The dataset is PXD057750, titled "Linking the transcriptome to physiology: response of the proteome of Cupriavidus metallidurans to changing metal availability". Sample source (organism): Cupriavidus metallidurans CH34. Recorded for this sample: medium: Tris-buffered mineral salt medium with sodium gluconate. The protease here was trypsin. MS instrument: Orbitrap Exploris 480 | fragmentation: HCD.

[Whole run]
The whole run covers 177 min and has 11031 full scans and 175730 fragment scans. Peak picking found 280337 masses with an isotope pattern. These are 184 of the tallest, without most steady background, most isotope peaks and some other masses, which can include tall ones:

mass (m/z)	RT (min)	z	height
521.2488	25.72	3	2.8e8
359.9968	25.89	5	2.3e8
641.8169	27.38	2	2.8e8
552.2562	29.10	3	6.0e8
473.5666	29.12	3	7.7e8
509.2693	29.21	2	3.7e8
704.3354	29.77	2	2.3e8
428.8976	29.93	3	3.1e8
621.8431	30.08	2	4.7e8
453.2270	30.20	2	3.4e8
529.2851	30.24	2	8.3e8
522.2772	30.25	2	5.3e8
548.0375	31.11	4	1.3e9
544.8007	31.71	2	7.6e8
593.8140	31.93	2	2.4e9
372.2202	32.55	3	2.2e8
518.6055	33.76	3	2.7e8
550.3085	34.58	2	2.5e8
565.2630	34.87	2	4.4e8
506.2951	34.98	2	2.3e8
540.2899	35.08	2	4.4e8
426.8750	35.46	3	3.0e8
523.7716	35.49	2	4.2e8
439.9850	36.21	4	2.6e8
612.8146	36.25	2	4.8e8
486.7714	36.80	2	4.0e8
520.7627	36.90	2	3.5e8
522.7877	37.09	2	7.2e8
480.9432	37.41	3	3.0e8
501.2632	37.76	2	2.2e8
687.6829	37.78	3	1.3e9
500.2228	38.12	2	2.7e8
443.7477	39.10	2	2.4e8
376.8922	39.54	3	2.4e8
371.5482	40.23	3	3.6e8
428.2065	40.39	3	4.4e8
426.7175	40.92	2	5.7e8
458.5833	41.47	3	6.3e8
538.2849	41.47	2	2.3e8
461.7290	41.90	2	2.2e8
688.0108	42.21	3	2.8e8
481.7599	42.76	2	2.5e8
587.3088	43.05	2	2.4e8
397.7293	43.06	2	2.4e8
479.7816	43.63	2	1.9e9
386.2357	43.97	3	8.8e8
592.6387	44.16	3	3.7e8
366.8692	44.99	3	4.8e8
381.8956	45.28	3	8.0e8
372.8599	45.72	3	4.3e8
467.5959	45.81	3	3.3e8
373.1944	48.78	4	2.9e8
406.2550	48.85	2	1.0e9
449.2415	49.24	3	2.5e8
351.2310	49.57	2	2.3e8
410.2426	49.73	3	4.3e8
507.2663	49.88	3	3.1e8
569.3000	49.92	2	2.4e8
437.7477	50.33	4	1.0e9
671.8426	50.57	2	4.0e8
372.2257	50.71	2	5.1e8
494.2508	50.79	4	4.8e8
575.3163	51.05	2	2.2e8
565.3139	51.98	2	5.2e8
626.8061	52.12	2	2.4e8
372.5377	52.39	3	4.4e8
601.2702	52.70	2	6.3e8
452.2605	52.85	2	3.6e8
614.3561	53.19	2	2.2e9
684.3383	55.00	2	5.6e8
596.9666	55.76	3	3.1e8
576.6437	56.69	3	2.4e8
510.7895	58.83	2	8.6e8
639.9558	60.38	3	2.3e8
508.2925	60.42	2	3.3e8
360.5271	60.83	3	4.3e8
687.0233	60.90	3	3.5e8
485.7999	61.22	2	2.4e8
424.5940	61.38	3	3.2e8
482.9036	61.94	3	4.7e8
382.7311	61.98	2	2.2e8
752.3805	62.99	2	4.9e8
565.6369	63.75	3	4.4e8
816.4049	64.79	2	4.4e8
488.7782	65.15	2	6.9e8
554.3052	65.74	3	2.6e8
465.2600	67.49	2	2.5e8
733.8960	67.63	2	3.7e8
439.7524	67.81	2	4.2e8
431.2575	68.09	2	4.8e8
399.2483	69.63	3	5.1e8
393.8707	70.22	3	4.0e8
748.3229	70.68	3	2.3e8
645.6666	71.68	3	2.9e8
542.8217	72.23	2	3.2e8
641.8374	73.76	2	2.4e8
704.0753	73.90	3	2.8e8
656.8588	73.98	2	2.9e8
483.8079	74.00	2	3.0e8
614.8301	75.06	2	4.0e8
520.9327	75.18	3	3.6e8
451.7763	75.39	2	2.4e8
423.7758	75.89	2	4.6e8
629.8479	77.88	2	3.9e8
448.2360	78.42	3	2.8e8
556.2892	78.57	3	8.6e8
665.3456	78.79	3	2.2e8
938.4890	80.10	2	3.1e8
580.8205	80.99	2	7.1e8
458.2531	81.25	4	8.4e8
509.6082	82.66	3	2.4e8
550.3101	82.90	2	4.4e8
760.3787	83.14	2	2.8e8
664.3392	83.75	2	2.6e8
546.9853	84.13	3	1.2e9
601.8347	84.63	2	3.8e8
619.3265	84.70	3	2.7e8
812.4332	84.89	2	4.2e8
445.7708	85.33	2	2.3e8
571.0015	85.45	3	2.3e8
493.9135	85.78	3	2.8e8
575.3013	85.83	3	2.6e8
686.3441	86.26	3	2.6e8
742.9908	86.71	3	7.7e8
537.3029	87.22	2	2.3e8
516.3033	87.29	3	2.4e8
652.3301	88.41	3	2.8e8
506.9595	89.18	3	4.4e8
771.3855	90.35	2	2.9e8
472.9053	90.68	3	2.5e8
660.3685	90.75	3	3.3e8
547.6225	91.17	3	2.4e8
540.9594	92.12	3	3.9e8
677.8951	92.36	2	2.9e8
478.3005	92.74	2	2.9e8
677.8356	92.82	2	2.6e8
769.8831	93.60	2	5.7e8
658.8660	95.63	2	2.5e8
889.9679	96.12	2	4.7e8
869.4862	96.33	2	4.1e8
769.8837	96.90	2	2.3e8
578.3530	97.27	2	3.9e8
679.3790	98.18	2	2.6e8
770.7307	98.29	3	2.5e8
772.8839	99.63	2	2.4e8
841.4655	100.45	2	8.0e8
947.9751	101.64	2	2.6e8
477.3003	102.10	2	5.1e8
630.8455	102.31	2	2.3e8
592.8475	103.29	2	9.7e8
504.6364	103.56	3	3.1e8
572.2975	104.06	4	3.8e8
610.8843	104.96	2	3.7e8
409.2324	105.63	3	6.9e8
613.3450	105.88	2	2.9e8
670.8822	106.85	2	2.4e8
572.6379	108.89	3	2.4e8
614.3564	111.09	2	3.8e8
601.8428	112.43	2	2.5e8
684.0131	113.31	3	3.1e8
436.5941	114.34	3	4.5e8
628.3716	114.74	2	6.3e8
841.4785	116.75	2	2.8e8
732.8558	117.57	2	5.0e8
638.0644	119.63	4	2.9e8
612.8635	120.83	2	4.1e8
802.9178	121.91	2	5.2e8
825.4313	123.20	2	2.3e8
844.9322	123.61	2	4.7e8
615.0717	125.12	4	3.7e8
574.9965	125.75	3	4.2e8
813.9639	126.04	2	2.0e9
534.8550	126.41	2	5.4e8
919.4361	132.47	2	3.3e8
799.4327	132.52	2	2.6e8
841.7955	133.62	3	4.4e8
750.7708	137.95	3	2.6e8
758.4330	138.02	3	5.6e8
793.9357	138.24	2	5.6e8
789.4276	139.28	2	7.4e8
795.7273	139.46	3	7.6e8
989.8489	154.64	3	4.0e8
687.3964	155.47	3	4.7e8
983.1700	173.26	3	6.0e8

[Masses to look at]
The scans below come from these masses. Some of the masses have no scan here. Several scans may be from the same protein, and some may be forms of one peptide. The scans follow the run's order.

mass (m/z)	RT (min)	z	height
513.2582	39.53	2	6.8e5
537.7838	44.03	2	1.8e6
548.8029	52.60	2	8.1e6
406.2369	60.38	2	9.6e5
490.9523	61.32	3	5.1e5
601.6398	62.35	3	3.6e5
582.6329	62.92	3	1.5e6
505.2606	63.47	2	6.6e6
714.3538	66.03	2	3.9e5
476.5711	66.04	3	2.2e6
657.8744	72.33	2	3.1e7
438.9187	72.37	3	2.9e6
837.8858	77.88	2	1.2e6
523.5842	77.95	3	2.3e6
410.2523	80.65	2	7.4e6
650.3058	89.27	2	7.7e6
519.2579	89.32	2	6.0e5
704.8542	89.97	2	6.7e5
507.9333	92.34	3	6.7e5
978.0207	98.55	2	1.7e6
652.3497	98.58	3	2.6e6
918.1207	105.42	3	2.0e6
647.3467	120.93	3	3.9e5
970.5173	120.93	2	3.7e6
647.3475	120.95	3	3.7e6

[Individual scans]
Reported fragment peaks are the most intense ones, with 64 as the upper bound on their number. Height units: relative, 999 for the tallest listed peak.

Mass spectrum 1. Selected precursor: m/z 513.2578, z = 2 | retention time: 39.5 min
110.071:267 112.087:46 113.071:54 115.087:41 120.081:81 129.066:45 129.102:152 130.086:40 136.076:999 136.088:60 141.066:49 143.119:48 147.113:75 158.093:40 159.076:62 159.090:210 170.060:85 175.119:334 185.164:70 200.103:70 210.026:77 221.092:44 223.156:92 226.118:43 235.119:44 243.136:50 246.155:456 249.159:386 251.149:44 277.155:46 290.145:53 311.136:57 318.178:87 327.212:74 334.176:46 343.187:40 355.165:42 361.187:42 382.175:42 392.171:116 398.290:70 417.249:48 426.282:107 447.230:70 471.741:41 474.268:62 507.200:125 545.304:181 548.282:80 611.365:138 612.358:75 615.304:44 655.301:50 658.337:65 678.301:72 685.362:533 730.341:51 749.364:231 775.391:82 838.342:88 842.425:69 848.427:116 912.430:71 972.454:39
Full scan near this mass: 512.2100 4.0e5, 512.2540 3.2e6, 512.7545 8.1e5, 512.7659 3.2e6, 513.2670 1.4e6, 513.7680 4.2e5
Sequences that fit:
- LYGM[+15.9949]ALDAR	firm, 99%
From: Uncharacterized protein (Rmet_4006, Q1LG52)
Annotated peaks: 112.087 (Imm-R-NH3) | 136.076 (Imm-Y) | 158.093 (y1-NH3) | 175.119 (y1) | 221.092 (internal-YG) | 246.155 (y2) | 249.159 (a2) | 277.155 (b2) | 334.176 (b3) | 361.187 (y3) | 474.268 (y4) | 545.304 (y5) | 685.362 (y7-CH4SO) | 749.364 (y7) | 848.427 (y8-CH4SO) | 912.430 (y8)

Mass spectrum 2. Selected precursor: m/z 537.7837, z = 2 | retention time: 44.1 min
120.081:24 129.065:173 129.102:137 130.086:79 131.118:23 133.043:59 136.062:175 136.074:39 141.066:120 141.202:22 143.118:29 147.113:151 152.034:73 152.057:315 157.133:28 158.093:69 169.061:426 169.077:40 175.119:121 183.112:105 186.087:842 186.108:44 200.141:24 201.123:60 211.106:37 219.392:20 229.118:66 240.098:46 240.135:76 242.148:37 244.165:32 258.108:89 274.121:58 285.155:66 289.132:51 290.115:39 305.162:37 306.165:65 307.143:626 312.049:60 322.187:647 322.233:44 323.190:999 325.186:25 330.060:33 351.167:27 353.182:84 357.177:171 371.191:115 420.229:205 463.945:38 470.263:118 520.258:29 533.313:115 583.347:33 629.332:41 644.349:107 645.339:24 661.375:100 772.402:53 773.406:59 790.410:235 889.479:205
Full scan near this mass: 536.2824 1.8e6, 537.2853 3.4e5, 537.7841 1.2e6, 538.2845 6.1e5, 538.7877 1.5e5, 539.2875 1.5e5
Sequences that fit:
- GQVEQLIC[+57.0215]K	firm, 99%
From: Uncharacterized protein (Rmet_4006, Q1LG52)
Annotated peaks: 129.102 (y1-H2O) | 130.086 (y1-NH3) | 133.043 (Imm-C(cam)) | 147.113 (y1) | 158.093 (a2) | 169.061 (b2-NH3) | 186.087 (b2) | 201.123 (internal-VE-CO) | 211.106 (internal-VE-H2O) | 229.118 (internal-VE) | 240.098 (internal-EQ-H2O) | 242.148 (internal-QL) | 258.108 (internal-EQ) | 274.121 (internal-IC[+57.0215]) | 285.155 (b3) | 289.132 (y2-H2O) | 290.115 (y2-NH3) | 307.143 (y2) | 353.182 (internal-EQL-H2O) | 357.177 (internal-QVE) | 371.191 (internal-EQL) | 420.229 (y3) | 470.263 (internal-VEQL) | 533.313 (y4) | 644.349 (y5-NH3) | 661.375 (y5) | 772.402 (y6-H2O) | 790.410 (y6) | 889.479 (y7)

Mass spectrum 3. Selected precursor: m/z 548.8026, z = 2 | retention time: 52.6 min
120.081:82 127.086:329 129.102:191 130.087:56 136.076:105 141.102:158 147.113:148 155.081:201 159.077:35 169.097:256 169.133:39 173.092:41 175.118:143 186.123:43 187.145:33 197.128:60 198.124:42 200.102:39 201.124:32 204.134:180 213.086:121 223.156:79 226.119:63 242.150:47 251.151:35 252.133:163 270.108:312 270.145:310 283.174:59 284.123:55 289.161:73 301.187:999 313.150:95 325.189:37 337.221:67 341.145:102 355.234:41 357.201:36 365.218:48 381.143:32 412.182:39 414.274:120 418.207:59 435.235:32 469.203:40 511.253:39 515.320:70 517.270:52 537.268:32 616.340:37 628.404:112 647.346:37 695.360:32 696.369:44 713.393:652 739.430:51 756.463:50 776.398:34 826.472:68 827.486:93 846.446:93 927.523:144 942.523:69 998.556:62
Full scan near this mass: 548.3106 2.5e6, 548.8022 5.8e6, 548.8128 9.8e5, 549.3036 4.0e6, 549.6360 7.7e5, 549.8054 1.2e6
Sequences that fit:
- GPDAQLTLPGK	firm, 99%
From: Uncharacterized protein (Rmet_4006, Q1LG52)
Annotated peaks: 127.086 (a2) | 129.102 (y1-H2O) | 130.087 (y1-NH3) | 147.113 (y1) | 155.081 (b2) | 186.123 (y2-H2O) | 200.102 (internal-AQ) | 204.134 (y2) | 213.086 (internal-PD) | 242.150 (internal-QL) | 270.108 (b3) | 283.174 (y3-H2O) | 284.123 (internal-PDA) | 301.187 (y3) | 313.150 (a4) | 341.145 (b4) | 412.182 (internal-PDAQ) | 414.274 (y4) | 469.203 (b5) | 515.320 (y5) | 628.404 (y6) | 739.430 (y7-NH3) | 756.463 (y7) | 942.523 (y9)

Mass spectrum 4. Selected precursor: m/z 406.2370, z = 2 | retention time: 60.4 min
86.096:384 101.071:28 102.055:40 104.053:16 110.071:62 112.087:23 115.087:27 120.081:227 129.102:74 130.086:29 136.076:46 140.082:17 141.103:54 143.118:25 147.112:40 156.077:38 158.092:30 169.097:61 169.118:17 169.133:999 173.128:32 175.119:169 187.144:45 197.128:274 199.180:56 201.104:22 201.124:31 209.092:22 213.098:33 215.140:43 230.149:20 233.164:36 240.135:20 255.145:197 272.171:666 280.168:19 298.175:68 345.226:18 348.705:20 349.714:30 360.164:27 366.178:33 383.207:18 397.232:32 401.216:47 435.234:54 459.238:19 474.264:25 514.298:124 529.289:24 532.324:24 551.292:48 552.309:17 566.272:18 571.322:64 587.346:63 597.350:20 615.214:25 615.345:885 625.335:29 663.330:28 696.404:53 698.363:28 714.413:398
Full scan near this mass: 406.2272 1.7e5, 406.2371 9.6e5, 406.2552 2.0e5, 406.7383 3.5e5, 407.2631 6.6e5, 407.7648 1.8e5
Sequences that fit:
- PVTIEPR	firm, 99%
From: NADH-quinone oxidoreductase subunit C (nuoC, Q1LPW1)
Annotated peaks: 86.096 (Imm-L/I) | 102.055 (Imm-E) | 112.087 (Imm-R-NH3) | 158.092 (y1-NH3) | 169.133 (a2) | 173.128 (internal-VT-CO) | 175.119 (y1) | 187.144 (internal-TI-CO) | 197.128 (b2) | 201.124 (internal-VT) | 215.140 (internal-TI) | 255.145 (y2-NH3) | 272.171 (y2) | 280.168 (b3-H2O) | 298.175 (b3) | 348.705 (y6-H2O²⁺) | 383.207 (y3-H2O) | 397.232 (precursor-H2O²⁺) | 401.216 (y3) | 514.298 (y4) | 615.345 (y5) | 696.404 (y6-H2O) | 714.413 (y6)

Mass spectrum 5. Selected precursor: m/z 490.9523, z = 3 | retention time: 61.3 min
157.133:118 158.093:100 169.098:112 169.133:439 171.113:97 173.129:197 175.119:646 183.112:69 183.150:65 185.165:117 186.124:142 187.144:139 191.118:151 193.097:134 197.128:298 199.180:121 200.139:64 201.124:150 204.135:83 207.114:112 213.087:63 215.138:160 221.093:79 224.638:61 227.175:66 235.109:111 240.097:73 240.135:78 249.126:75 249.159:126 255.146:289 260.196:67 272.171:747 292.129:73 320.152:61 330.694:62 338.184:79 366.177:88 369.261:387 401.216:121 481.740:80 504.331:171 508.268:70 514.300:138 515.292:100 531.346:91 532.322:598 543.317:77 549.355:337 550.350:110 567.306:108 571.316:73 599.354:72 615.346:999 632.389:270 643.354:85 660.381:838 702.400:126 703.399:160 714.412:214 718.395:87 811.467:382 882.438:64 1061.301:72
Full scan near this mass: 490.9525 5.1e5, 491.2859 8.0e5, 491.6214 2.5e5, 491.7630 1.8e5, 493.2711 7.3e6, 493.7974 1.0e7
Compared with scan 4, the neutral mass is about 659.38 Da heavier. Recurring here: that scan's y1, y2, y3, y4, y5 and y6.
Sequences that fit:
- RVIYQPVTIEPR	firm, 99%
From: NADH-quinone oxidoreductase subunit C (nuoC, Q1LPW1)
Annotated peaks: 158.093 (y1-NH3) | 169.133 (internal-PV-CO) | 173.129 (internal-VT-CO) | 175.119 (y1) | 183.112 (internal-VT-H2O) | 187.144 (internal-TI-CO) | 197.128 (internal-PV) | 201.124 (internal-VT) | 215.138 (internal-TI) | 255.146 (y2-NH3) | 272.171 (y2) | 292.129 (internal-YQ) | 330.694 (b5²⁺) | 369.261 (b3) | 401.216 (y3) | 504.331 (a4) | 514.300 (y4) | 515.292 (b4-NH3) | 532.322 (b4) | 615.346 (y5) | 632.389 (a5) | 643.354 (b5-NH3) | 660.381 (b5) | 714.412 (y6) | 811.467 (y7)

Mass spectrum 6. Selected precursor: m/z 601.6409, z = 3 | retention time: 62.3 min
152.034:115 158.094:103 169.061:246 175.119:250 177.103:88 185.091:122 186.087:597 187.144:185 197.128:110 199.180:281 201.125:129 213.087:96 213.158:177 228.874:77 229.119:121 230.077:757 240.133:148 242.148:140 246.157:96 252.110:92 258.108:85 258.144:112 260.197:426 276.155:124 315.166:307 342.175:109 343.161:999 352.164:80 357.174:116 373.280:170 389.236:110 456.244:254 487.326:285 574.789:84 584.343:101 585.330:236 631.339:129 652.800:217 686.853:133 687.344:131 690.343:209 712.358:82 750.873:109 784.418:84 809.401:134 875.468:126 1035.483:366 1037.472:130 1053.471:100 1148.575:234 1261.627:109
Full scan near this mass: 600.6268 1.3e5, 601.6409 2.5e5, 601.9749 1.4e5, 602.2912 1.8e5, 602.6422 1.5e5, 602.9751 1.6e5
Relative to scan 2, the neutral mass is about 728.35 Da heavier. The peaks in common include that scan's b2. Moved by the same mass: that scan's y1 to 875.468 (y7 here), y2 to 1035.483 (y8 here), y3 to 1148.575 (y9 here).
Sequences that fit:
- GQVEQLIC[+57.0215]K[+57.0215]DDTLAR	fair, 75%
From: Uncharacterized protein (Rmet_4006, Q1LG52), if the peptide is right
Annotated peaks: 158.094 (a2) | 169.061 (b2-NH3) | 175.119 (y1) | 186.087 (b2) | 246.157 (y2) | 357.174 (internal-QVE) | 574.789 (y9²⁺) | 631.339 (y10²⁺) | 686.853 (y11-NH3²⁺) | 690.343 (y6) | 750.873 (y12-H2O²⁺) | 809.401 (y13²⁺) | 875.468 (y7) | 1035.483 (y8) | 1148.575 (y9)

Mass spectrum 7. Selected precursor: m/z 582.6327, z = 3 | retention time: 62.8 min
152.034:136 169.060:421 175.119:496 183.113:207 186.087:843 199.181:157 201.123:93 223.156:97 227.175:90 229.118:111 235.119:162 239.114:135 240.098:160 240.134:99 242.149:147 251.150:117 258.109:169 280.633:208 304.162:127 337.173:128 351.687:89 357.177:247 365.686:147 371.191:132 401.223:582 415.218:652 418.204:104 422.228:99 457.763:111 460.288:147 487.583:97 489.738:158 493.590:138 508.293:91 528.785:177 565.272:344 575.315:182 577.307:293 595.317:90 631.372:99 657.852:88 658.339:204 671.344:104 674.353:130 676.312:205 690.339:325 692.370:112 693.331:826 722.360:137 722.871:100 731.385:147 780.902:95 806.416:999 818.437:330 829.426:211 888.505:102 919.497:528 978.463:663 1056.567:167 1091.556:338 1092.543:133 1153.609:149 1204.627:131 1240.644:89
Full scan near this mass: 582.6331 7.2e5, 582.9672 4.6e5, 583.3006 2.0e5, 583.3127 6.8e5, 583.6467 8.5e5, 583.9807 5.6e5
Relative to scan 2, this peptide measures about 671.32 Da heavier. Shared peaks include scan 2's b2. Shifted by that mass: that scan's y1 to 818.437 (y7 here), y2 to 978.463 (y8 here), y3 to 1091.556 (y9 here), y4 to 1204.627 (y10 here).
Sequences that fit:
- GQVEQLIC[+57.0215]KDDTLAR	firm, 99%
From: Uncharacterized protein (Rmet_4006, Q1LG52)
Annotated peaks: 169.060 (b2-NH3) | 175.119 (y1) | 186.087 (b2) | 357.177 (internal-QVE) | 371.191 (internal-EQL) | 460.288 (y4) | 489.738 (y8²⁺) | 528.785 (b9²⁺) | 575.315 (y5) | 657.852 (y11-H2O²⁺) | 658.339 (y11-NH3²⁺) | 690.339 (y6) | 722.360 (y12-H2O²⁺) | 722.871 (y12-NH3²⁺) | 731.385 (y12²⁺) | 780.902 (y13²⁺) | 818.437 (y7) | 978.463 (y8) | 1056.567 (b9) | 1091.556 (y9) | 1204.627 (y10)

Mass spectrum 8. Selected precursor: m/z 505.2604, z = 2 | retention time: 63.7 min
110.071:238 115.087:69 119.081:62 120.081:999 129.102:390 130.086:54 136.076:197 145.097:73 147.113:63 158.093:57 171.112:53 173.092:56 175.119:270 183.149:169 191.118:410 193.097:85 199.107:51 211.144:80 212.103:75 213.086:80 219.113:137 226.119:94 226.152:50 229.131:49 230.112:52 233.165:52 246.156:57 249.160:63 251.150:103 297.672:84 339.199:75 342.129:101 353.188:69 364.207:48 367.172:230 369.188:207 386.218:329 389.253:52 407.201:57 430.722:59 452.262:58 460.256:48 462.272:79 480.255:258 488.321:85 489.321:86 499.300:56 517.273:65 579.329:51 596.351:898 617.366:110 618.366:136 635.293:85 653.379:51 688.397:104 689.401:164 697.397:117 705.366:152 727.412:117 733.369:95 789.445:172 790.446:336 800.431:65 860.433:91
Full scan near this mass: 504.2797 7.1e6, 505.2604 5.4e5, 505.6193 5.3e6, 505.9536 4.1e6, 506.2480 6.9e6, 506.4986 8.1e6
Against scan 1, this peptide measures about 15.99 Da lighter. Recurring here: scan 1's y1 and y2. Moved by the same mass: scan 1's y7 to 733.369.
Sequences that fit:
- LYGMALDAR	good, 90%
From: Uncharacterized protein (Rmet_4006, Q1LG52)
Annotated peaks: 136.076 (Imm-Y) | 158.093 (y1-NH3) | 175.119 (y1) | 229.131 (y2-NH3) | 246.156 (y2) | 249.160 (a2) | 733.369 (y7)
Looks chimeric with: TQHLPQITPLPNR, charge 3, m/z 505.62; its peaks: 230.112 (b2) | 367.172 (b3) | 386.218 (y3) | 480.255 (b4) | 499.300 (y4) | 596.351 (y5) | 697.397 (y6) | 705.366 (b6)

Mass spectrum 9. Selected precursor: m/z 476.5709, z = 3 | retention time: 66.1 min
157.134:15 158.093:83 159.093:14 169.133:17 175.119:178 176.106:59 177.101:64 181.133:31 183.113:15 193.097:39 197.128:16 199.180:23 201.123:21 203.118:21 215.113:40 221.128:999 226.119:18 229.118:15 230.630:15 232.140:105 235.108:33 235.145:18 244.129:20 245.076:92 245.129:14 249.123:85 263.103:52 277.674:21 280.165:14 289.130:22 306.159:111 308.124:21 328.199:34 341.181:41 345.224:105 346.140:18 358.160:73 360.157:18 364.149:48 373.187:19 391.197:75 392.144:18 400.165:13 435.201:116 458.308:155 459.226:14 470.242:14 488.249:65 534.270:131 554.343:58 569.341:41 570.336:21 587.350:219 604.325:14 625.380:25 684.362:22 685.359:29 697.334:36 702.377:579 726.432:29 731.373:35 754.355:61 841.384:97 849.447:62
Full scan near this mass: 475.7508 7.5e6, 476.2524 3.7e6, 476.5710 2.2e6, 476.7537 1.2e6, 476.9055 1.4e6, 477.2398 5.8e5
Sequences that fit:
- KDFPVSGYVEMR	firm, 99%
From: NADH-quinone oxidoreductase subunit C (nuoC, Q1LPW1)
Annotated peaks: 158.093 (y1-NH3) | 175.119 (y1) | 226.119 (b2-H2O) | 244.129 (b2) | 289.130 (y2-NH3) | 306.159 (y2) | 308.124 (internal-SGY) | 341.181 (internal-PVSG) | 360.157 (internal-DFP) | 373.187 (b3-H2O) | 391.197 (b3) | 435.201 (y3) | 459.226 (internal-DFPV) | 470.242 (b4-H2O) | 488.249 (b4) | 534.270 (y4) | 697.334 (y5) | 731.373 (b7) | 754.355 (y6) | 841.384 (y7)
Looks chimeric with: TFDELIGR, charge 2, m/z 475.75; its peaks: 232.140 (y2) | 249.123 (b2) | 345.224 (y3) | 364.149 (b3) | 458.308 (y4) | 587.350 (y5) | 702.377 (y6) | 849.447 (y7)

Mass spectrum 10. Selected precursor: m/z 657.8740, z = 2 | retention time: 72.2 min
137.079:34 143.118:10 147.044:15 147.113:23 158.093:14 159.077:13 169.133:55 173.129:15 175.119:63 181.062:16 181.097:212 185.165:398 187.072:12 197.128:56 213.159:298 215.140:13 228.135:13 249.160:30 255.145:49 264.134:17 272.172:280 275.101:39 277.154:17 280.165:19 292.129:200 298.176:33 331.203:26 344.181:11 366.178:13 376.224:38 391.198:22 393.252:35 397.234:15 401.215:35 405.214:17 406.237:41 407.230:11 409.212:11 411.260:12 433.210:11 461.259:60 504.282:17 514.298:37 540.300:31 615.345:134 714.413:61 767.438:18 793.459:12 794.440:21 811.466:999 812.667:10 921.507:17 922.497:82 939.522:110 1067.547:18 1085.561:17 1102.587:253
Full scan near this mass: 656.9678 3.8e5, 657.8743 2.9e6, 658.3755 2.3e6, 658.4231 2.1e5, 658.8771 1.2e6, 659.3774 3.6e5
Relative to scan 5, this peptide measures about 156.10 Da lighter. The peaks in common include that scan's y1, y2, y3, y4, y5, y6 and y7. Shifted by that mass: that scan's b3 to 213.159 (b2 here), b4 to 376.224 (b3 here), b5 to 504.282 (b4 here).
Sequences that fit:
- VIYQPVTIEPR	firm, 99%
From: NADH-quinone oxidoreductase subunit C (nuoC, Q1LPW1)
Annotated peaks: 158.093 (y1-NH3) | 169.133 (internal-PV-CO) | 175.119 (y1) | 185.165 (a2) | 197.128 (internal-PV) | 213.159 (b2) | 215.140 (internal-TI) | 249.160 (internal-IY-CO) | 255.145 (y2-NH3) | 264.134 (internal-YQ-CO) | 272.172 (y2) | 277.154 (internal-IY) | 280.165 (internal-PVT-H2O) | 292.129 (internal-YQ) | 298.176 (internal-PVT) | 344.181 (internal-TIE) | 376.224 (b3) | 397.234 (y7-H2O²⁺) | 401.215 (y3) | 405.214 (internal-IYQ) | 406.237 (y7²⁺) | 411.260 (internal-PVTI) | 461.259 (y8-H2O²⁺) | 504.282 (b4) | 514.298 (y4) | 540.300 (internal-PVTIE) | 615.345 (y5) | 714.413 (y6) | 793.459 (y7-H2O) | 794.440 (y7-NH3) | 811.466 (y7) | 921.507 (y8-H2O) | 922.497 (y8-NH3) | 939.522 (y8) | 1085.561 (y9-NH3) | 1102.587 (y9)

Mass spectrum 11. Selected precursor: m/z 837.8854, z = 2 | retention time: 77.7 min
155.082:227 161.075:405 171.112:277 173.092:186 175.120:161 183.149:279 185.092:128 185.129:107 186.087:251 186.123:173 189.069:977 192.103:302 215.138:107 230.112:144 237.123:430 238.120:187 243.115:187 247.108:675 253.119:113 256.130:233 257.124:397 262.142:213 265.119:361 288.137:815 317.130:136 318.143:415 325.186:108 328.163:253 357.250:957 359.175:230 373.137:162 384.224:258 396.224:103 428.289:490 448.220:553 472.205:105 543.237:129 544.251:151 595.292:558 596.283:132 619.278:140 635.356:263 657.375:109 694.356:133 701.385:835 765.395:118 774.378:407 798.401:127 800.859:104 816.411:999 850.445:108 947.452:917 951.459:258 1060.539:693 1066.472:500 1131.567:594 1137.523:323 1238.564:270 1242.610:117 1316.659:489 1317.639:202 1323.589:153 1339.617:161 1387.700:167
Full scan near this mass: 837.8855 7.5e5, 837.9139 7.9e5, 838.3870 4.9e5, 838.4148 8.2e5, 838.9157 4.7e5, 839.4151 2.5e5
Sequences that fit:
- YTATTAN[+0.9840]GEAVFWDK	firm, 99%
From: Uncharacterized protein (Rmet_4006, Q1LG52)
Annotated peaks: 237.123 (a2) | 247.108 (b2-H2O) | 262.142 (y2) | 265.119 (b2) | 318.143 (b3-H2O) | 373.137 (internal-AN[+0.9840]GE) | 448.220 (y3) | 595.292 (y4) | 694.356 (y5) | 765.395 (y6) | 951.459 (y8) | 1137.523 (y10) | 1238.564 (y11) | 1339.617 (y12)

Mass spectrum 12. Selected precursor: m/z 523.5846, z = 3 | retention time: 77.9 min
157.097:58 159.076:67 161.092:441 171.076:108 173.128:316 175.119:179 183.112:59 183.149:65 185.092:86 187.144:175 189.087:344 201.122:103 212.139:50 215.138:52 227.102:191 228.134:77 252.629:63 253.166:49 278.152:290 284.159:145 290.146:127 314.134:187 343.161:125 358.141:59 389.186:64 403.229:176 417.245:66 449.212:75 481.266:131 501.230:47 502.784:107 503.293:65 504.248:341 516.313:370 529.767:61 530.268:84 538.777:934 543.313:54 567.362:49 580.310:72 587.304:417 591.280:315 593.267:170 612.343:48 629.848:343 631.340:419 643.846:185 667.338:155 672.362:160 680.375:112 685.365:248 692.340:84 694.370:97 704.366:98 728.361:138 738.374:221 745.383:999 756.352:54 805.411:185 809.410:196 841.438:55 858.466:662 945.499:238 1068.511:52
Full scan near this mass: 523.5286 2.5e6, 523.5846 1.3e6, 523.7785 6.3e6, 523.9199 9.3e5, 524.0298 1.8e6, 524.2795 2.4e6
Sequences that fit:
- ASDAGVC[+57.0215]VAASYLER	good, 90%
From: Uncharacterized protein (Rmet_4006, Q1LG52)
Annotated peaks: 159.076 (b2) | 175.119 (y1) | 417.245 (y3) | 501.230 (b6) | 580.310 (y4) | 667.338 (y5) | 738.374 (y6) | 809.410 (y7) | 1068.511 (y9)
Looks chimeric with: TSLNDLLRD, charge 2, m/z 523.78; its peaks: 189.087 (b2) | 290.146 (y2) | 403.229 (y3) | 516.313 (y4) | 631.340 (y5) | 745.383 (y6) | 858.466 (y7) | 945.499 (y8)

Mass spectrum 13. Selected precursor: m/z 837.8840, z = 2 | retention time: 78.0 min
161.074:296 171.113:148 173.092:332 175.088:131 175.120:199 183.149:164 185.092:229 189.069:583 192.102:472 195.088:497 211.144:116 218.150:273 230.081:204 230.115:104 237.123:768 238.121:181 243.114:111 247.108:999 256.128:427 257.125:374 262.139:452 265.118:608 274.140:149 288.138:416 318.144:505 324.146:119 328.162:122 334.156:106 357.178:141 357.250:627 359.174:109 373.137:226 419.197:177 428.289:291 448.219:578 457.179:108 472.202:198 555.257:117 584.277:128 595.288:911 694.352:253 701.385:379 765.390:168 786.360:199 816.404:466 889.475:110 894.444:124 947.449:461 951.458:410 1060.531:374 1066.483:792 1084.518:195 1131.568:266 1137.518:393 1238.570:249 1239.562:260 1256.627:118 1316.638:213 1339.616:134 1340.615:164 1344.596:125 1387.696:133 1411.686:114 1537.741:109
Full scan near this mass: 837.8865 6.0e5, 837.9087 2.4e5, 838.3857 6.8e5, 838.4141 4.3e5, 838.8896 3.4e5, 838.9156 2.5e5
The same precursor as scan 11 and at about the same time. Shared peaks include that scan's y3, y4, y5, y6, y8, y10, y11 and y12.
Sequences that fit:
- YTATTAN[+0.9840]GEAVFWDK	firm, 99%
From: Uncharacterized protein (Rmet_4006, Q1LG52)
Annotated peaks: 237.123 (a2) | 247.108 (b2-H2O) | 256.128 (internal-TAT-H2O) | 262.139 (y2) | 265.118 (b2) | 274.140 (internal-TAT) | 318.144 (b3-H2O) | 357.178 (internal-GEAV) | 373.137 (internal-AN[+0.9840]GE) | 419.197 (b4-H2O) | 448.219 (y3) | 595.288 (y4) | 694.352 (y5) | 765.390 (y6) | 894.444 (y7) | 951.458 (y8) | 1066.483 (y9) | 1137.518 (y10) | 1238.570 (y11) | 1339.616 (y12) | 1340.615 (y12 iso1)

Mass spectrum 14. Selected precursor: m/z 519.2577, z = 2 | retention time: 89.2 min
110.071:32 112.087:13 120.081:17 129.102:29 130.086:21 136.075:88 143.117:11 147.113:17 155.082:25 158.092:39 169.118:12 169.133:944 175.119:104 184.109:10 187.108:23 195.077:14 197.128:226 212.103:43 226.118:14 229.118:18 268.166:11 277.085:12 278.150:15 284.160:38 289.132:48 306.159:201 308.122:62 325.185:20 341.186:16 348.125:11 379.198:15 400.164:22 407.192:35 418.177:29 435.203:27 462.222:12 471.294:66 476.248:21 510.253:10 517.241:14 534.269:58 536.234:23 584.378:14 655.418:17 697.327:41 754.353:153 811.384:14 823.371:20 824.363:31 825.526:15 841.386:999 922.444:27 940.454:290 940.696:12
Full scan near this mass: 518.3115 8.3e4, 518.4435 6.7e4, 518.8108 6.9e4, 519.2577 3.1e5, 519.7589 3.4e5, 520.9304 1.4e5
Against scan 9, the neutral mass is about 390.19 Da lighter. The peaks in common include scan 9's y1, y2, y3, y4, y5, y6 and y7. Shifted by that mass: that scan's b7 to 341.186 (b4 here).
Sequences that fit:
- PVSGYVEMR	firm, 99%
From: NADH-quinone oxidoreductase subunit C (nuoC, Q1LPW1)
Annotated peaks: 112.087 (Imm-R-NH3) | 136.075 (Imm-Y) | 158.092 (y1-NH3) | 169.133 (a2) | 175.119 (y1) | 187.108 (internal-VS) | 197.128 (b2) | 229.118 (internal-VE) | 284.160 (b3) | 289.132 (y2-NH3) | 306.159 (y2) | 308.122 (internal-SGY) | 341.186 (b4) | 407.192 (internal-VSGY) | 418.177 (y3-NH3) | 435.203 (y3) | 462.222 (y8-NH3²⁺) | 510.253 (precursor-H2O²⁺) | 517.241 (y4-NH3) | 534.269 (y4) | 697.327 (y5) | 754.353 (y6) | 823.371 (y7-H2O) | 824.363 (y7-NH3) | 841.386 (y7) | 922.444 (y8-H2O) | 940.454 (y8)

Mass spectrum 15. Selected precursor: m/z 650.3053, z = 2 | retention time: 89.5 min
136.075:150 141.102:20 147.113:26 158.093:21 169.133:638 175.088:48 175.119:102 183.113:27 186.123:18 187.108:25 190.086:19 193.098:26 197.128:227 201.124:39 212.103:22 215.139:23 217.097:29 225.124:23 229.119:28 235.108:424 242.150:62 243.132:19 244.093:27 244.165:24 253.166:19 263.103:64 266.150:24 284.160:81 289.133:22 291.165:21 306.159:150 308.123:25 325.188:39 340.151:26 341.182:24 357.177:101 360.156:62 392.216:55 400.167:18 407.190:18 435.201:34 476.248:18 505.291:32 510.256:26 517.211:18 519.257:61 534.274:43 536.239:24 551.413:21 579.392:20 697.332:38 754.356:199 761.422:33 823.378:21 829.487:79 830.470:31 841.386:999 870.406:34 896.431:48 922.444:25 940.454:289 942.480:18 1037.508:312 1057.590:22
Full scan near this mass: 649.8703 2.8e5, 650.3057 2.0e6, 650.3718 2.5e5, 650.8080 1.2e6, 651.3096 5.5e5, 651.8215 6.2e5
Compared with scan 9, this peptide measures about 128.09 Da lighter. The peaks in common include scan 9's y1, y2, y3, y4, y5, y6 and y7. Moved by the same mass: scan 9's b3 to 263.103 (b2 here), b4 to 360.156 (b3 here).
Sequences that fit:
- DFPVSGYVEMR	firm, 99%
From: NADH-quinone oxidoreductase subunit C (nuoC, Q1LPW1)
Annotated peaks: 136.075 (Imm-Y) | 158.093 (y1-NH3) | 169.133 (internal-PV-CO) | 175.119 (y1) | 187.108 (internal-VS) | 197.128 (internal-PV) | 201.124 (internal-VE-CO) | 229.119 (internal-VE) | 235.108 (a2) | 263.103 (b2) | 266.150 (internal-PVS-H2O) | 284.160 (internal-PVS) | 289.133 (y2-NH3) | 306.159 (y2) | 308.123 (internal-SGY) | 341.182 (internal-PVSG) | 360.156 (b3) | 407.190 (internal-VSGY) | 435.201 (y3) | 510.256 (y9-H2O²⁺) | 519.257 (y9²⁺) | 534.274 (y4) | 697.332 (y5) | 754.356 (y6) | 823.378 (y7-H2O) | 841.386 (y7) | 922.444 (y8-H2O) | 940.454 (y8) | 1037.508 (y9)

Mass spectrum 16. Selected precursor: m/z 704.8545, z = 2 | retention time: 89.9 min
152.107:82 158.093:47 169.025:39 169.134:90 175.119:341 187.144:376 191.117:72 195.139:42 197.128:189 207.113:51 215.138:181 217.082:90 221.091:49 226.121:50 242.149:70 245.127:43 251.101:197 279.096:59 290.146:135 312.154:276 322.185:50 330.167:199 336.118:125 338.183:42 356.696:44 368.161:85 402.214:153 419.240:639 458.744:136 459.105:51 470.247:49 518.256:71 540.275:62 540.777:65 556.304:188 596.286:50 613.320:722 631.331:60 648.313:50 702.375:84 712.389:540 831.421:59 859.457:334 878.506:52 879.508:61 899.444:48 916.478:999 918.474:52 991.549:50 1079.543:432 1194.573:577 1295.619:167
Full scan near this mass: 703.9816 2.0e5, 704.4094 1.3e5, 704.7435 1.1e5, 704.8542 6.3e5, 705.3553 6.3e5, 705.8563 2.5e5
Sequences that fit:
- LTDYGFVGHPFR	firm, 99%
From: NADH-quinone oxidoreductase subunit C (nuoC, Q1LPW1)
Annotated peaks: 158.093 (y1-NH3) | 175.119 (y1) | 187.144 (a2) | 197.128 (b2-H2O) | 215.138 (b2) | 217.082 (internal-TD) | 221.091 (internal-YG) | 245.127 (internal-PF) | 251.101 (internal-DY-CO) | 279.096 (internal-DY) | 312.154 (b3-H2O) | 322.185 (y2) | 330.167 (b3) | 336.118 (internal-DYG) | 356.696 (y6²⁺) | 368.161 (internal-YGF) | 402.214 (y3-NH3) | 419.240 (y3) | 458.744 (y8²⁺) | 540.275 (y9²⁺) | 540.777 (y9²⁺ iso1) | 556.304 (y4) | 613.320 (y5) | 648.313 (y11²⁺) | 712.389 (y6) | 859.457 (y7) | 899.444 (y8-NH3) | 916.478 (y8) | 1079.543 (y9) | 1194.573 (y10) | 1295.619 (y11)

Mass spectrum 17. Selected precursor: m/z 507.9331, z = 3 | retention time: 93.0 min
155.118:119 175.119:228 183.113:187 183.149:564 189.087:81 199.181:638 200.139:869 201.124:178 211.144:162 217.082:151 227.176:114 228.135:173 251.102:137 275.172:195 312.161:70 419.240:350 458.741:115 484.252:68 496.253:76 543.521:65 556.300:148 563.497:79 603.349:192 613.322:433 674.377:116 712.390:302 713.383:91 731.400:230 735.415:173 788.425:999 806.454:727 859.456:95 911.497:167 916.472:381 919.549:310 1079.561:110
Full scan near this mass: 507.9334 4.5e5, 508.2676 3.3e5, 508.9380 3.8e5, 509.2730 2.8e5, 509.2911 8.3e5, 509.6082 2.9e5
Against scan 16, this peptide measures about 113.08 Da heavier. The peaks in common include that scan's y1, y3, y4, y5, y6, y7, y8 and y8²⁺.
Sequences that fit:
- ILTDYGFVGHPFR	firm, 99%
From: NADH-quinone oxidoreductase subunit C (nuoC, Q1LPW1)
Annotated peaks: 175.119 (y1) | 199.181 (a2) | 227.176 (b2) | 419.240 (y3) | 458.741 (y8²⁺) | 556.300 (y4) | 613.322 (y5) | 712.390 (y6) | 859.456 (y7) | 916.472 (y8)

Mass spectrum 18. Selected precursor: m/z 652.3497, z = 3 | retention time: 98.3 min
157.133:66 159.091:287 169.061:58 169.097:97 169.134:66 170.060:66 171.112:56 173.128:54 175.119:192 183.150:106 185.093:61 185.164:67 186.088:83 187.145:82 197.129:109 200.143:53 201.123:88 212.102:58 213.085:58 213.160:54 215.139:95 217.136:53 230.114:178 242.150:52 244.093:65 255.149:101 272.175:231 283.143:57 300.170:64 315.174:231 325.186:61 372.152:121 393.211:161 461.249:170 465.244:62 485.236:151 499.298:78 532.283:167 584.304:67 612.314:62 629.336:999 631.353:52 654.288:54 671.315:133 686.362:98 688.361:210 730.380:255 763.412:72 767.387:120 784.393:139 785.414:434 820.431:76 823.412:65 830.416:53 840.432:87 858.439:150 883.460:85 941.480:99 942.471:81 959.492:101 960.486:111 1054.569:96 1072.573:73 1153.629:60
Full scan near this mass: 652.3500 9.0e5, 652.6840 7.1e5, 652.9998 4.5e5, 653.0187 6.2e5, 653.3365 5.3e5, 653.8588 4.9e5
Sequences that fit:
- WLDQQLVLTQTPAASGAR	firm, 99%
From: Uncharacterized protein (Rmet_4006, Q1LG52)
Annotated peaks: 159.091 (Imm-W) | 169.097 (internal-PA) | 175.119 (y1) | 185.164 (internal-LV-CO) | 187.145 (internal-LT-CO) | 197.129 (internal-LT-H2O) | 212.102 (internal-TQ-H2O) | 213.160 (internal-LV) | 215.139 (internal-LT) | 230.114 (internal-TQ) | 242.150 (internal-QL) | 244.093 (internal-DQ) | 272.175 (a2) | 300.170 (b2) | 315.174 (y7²⁺) | 372.152 (internal-DQQ) | 461.249 (y5) | 485.236 (internal-LDQQ) | 532.283 (y6) | 612.314 (y7-NH3) | 629.336 (y7) | 654.288 (b5-NH3) | 671.315 (b5) | 730.380 (y8) | 784.393 (b6) | 840.432 (y9-H2O) | 858.439 (y9) | 883.460 (b7) | 941.480 (y10-H2O) | 942.471 (y10-NH3) | 959.492 (y10) | 1054.569 (y11-H2O) | 1072.573 (y11) | 1153.629 (y12-H2O)

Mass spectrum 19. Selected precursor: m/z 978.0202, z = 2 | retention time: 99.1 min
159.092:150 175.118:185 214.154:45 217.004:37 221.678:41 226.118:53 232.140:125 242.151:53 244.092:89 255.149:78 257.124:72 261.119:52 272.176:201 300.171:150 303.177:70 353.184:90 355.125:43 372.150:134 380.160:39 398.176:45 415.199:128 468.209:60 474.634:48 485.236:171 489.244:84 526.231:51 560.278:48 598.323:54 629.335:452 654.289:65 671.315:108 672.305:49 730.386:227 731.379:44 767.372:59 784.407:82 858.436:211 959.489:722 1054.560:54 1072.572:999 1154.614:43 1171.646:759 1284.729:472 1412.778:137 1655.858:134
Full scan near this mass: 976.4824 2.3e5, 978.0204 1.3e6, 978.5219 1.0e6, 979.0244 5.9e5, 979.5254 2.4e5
The same neutral mass as scan 18, at another charge. The peaks in common include that scan's b5, b6, y1, y7, y8, y9, y10 and y11.
Sequences that fit:
- WLDQQLVLTQTPAASGAR	firm, 99%
From: Uncharacterized protein (Rmet_4006, Q1LG52)
Annotated peaks: 159.092 (Imm-W) | 175.118 (y1) | 214.154 (internal-QL-CO) | 242.151 (internal-QL) | 244.092 (internal-DQ) | 257.124 (internal-QQ) | 272.176 (a2) | 300.171 (b2) | 303.177 (y3) | 372.150 (internal-DQQ) | 415.199 (b3) | 485.236 (internal-LDQQ) | 526.231 (b4-NH3) | 629.335 (y7) | 654.289 (b5-NH3) | 671.315 (b5) | 730.386 (y8) | 767.372 (b6-NH3) | 784.407 (b6) | 858.436 (y9) | 959.489 (y10) | 1054.560 (y11-H2O) | 1072.572 (y11) | 1154.614 (y12-NH3) | 1171.646 (y12) | 1284.729 (y13) | 1412.778 (y14) | 1655.858 (y16)

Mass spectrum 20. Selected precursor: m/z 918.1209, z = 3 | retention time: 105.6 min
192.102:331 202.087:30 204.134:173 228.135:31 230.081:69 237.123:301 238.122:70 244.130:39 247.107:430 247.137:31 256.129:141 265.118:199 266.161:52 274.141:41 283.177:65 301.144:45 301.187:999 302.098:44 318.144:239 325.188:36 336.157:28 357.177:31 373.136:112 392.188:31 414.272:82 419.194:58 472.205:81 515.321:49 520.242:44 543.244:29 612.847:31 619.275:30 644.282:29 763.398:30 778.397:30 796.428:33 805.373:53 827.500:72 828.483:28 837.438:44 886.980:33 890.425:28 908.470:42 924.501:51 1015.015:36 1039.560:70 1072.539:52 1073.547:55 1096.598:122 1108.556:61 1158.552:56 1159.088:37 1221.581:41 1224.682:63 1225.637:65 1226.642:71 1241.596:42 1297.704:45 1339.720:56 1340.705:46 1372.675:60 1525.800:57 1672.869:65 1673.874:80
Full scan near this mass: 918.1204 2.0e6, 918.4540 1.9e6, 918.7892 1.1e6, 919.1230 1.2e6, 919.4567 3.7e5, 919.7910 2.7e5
Against scan 11, this peptide measures about 1077.58 Da heavier. The peaks in common include that scan's b2. Shifted by that mass: that scan's y2 to 1339.720 (y13 here), y3 to 1525.800 (y14 here), y4 to 1672.869 (y15 here).
Sequences that fit:
- YTATTAN[+0.9840]GEAVFWDKGPDAQLTLPGK	good, 90%
From: Uncharacterized protein (Rmet_4006, Q1LG52)
Annotated peaks: 204.134 (y2) | 237.123 (a2) | 244.130 (internal-DK) | 247.107 (b2-H2O) | 256.129 (internal-TAT-H2O) | 265.118 (b2) | 274.141 (internal-TAT) | 283.177 (y3-H2O) | 301.187 (y3) | 302.098 (internal-N[+0.9840]GE) | 318.144 (b3-H2O) | 336.157 (b3) | 357.177 (internal-GEAV) | 373.136 (internal-AN[+0.9840]GE) | 414.272 (y4) | 419.194 (b4-H2O) | 515.321 (y5) | 520.242 (b5-H2O) | 612.847 (y12²⁺) | 763.398 (y14²⁺) | 827.500 (y8) | 924.501 (y9-H2O) | 1015.015 (y19²⁺) | 1039.560 (y10) | 1072.539 (y20²⁺) | 1096.598 (y11) | 1224.682 (y12) | 1339.720 (y13) | 1525.800 (y14) | 1672.869 (y15) | 1673.874 (y15 iso1)

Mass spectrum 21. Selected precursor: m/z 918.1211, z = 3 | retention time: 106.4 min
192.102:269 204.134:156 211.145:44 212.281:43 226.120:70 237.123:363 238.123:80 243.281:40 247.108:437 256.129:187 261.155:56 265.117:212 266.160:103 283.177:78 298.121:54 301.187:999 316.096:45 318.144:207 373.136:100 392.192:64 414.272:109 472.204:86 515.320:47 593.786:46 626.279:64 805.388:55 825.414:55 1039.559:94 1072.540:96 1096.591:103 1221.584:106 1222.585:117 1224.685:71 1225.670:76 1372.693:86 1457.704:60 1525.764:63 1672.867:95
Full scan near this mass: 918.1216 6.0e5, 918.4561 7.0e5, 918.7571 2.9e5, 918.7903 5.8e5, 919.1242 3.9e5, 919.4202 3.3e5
Same precursor as scan 20. The peaks in common include that scan's y3, y4, y5, y10, y11, y12, y15 and y20²⁺.
Sequences that fit:
- YTATTAN[+0.9840]GEAVFWDKGPDAQLTLPGK	good, 90%
From: Uncharacterized protein (Rmet_4006, Q1LG52)
Annotated peaks: 204.134 (y2) | 211.145 (internal-LP) | 237.123 (a2) | 247.108 (b2-H2O) | 265.117 (b2) | 283.177 (y3-H2O) | 301.187 (y3) | 318.144 (b3-H2O) | 373.136 (internal-AN[+0.9840]GE) | 414.272 (y4) | 515.320 (y5) | 1039.559 (y10) | 1072.540 (y20²⁺) | 1096.591 (y11) | 1224.685 (y12) | 1672.867 (y15)

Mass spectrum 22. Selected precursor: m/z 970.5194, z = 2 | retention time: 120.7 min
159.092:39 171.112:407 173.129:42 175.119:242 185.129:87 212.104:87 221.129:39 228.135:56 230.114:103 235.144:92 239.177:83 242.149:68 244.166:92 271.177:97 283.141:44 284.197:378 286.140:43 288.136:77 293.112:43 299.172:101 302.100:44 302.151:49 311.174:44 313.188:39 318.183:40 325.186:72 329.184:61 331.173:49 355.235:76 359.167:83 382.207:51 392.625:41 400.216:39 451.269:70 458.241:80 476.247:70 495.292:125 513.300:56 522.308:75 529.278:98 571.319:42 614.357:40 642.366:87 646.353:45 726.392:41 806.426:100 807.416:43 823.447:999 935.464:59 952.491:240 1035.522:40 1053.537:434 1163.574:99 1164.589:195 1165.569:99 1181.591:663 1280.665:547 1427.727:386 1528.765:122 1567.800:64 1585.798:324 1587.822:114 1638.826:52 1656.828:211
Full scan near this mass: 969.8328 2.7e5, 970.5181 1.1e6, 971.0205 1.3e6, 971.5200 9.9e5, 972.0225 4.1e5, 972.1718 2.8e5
Sequences that fit:
- AVIAGTFVQTEPGFAYLR	firm, 99%
From: Uncharacterized protein (Rmet_4006, Q1LG52)
Annotated peaks: 171.112 (b2) | 175.119 (y1) | 185.129 (internal-IA) | 212.104 (internal-QT-H2O) | 228.135 (internal-VQ) | 230.114 (internal-QT) | 242.149 (internal-IAG) | 271.177 (y2-NH3) | 284.197 (b3) | 302.151 (internal-PGF) | 329.184 (internal-VQT) | 355.235 (b4) | 451.269 (y3) | 476.247 (internal-TFVQ) | 495.292 (b6-H2O) | 513.300 (b6) | 522.308 (y4) | 642.366 (b7-H2O) | 726.392 (y6) | 806.426 (y7-NH3) | 823.447 (y7) | 935.464 (y8-NH3) | 952.491 (y8) | 1035.522 (y9-H2O) | 1053.537 (y9) | 1163.574 (y10-H2O) | 1181.591 (y10) | 1280.665 (y11) | 1427.727 (y12) | 1528.765 (y13) | 1567.800 (y14-H2O) | 1585.798 (y14) | 1638.826 (y15-H2O) | 1656.828 (y15)

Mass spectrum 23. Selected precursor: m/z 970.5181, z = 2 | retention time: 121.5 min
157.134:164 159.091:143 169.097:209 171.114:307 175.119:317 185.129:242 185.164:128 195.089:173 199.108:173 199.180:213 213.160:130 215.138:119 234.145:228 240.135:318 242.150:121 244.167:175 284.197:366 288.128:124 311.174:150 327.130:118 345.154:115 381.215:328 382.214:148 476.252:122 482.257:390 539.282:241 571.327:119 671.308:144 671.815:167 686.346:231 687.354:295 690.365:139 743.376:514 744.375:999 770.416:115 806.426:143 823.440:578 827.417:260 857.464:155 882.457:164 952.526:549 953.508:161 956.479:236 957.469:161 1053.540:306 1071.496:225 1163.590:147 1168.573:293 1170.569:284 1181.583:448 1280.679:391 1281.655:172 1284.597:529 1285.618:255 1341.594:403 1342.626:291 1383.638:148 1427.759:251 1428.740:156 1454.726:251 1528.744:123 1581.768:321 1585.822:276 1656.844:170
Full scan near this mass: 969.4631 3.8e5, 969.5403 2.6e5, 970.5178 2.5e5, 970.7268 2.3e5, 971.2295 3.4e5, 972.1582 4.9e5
Same precursor as scan 22. Shared peaks include scan 22's b3, y1, y7, y9, y10, y11, y14 and y15.
Sequences that fit:
- AVIAGTFVQTEPGFAYLR	firm, 99%
From: Uncharacterized protein (Rmet_4006, Q1LG52)
Annotated peaks: 171.114 (b2) | 175.119 (y1) | 242.150 (internal-IAG) | 284.197 (b3) | 476.252 (internal-TFVQ) | 806.426 (y7-NH3) | 823.440 (y7) | 1053.540 (y9) | 1163.590 (y10-H2O) | 1181.583 (y10) | 1280.679 (y11) | 1427.759 (y12) | 1585.822 (y14) | 1656.844 (y15)

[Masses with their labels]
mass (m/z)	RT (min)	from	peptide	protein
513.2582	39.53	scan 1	LYGM[+15.9949]ALDAR	Uncharacterized protein (Q1LG52)
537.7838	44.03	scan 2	GQVEQLIC[+57.0215]K	Uncharacterized protein (Q1LG52)
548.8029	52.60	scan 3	GPDAQLTLPGK	Uncharacterized protein (Q1LG52)
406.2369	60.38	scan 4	PVTIEPR	nuoC
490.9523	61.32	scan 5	RVIYQPVTIEPR	nuoC
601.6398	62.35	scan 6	GQVEQLIC[+57.0215]K[+57.0215]DDTLAR (uncertain)	Uncharacterized protein (Q1LG52), if the peptide is right
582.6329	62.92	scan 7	GQVEQLIC[+57.0215]KDDTLAR	Uncharacterized protein (Q1LG52)
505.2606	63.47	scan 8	LYGMALDAR	Uncharacterized protein (Q1LG52)
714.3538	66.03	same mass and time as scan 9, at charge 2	KDFPVSGYVEMR	nuoC
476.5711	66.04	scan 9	KDFPVSGYVEMR	nuoC
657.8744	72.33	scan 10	VIYQPVTIEPR	nuoC
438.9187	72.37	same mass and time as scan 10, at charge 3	VIYQPVTIEPR	nuoC
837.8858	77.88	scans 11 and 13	YTATTAN[+0.9840]GEAVFWDK	Uncharacterized protein (Q1LG52)
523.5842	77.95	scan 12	ASDAGVC[+57.0215]VAASYLER	Uncharacterized protein (Q1LG52)
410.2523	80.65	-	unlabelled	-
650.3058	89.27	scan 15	DFPVSGYVEMR	nuoC
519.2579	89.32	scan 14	PVSGYVEMR	nuoC
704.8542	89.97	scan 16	LTDYGFVGHPFR	nuoC
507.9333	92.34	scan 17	ILTDYGFVGHPFR	nuoC
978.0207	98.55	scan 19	WLDQQLVLTQTPAASGAR	Uncharacterized protein (Q1LG52)
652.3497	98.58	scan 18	WLDQQLVLTQTPAASGAR	Uncharacterized protein (Q1LG52)
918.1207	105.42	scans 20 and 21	YTATTAN[+0.9840]GEAVFWDKGPDAQLTLPGK	Uncharacterized protein (Q1LG52)
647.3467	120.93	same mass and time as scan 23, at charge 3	AVIAGTFVQTEPGFAYLR	Uncharacterized protein (Q1LG52)
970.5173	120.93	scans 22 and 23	AVIAGTFVQTEPGFAYLR	Uncharacterized protein (Q1LG52)
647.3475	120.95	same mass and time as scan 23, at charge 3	AVIAGTFVQTEPGFAYLR	Uncharacterized protein (Q1LG52)

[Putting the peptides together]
- Scans 1, 2, 3, 7, 8, 11, 12, 13, 18, 19, 20, 21, 22 and 23: 9 peptides of Uncharacterized protein (Rmet_4006, Q1LG52). These scans cover residues 35-49, 57-65, 92-106 and 139-200 of its 211 residues. Scan 6 may belong here too.
- Scans 4, 5, 9, 10, 14, 15, 16 and 17: 8 peptides of NADH-quinone oxidoreductase subunit C (nuoC, Q1LPW1). These scans cover residues 140-164 and 171-182 of its 199 residues.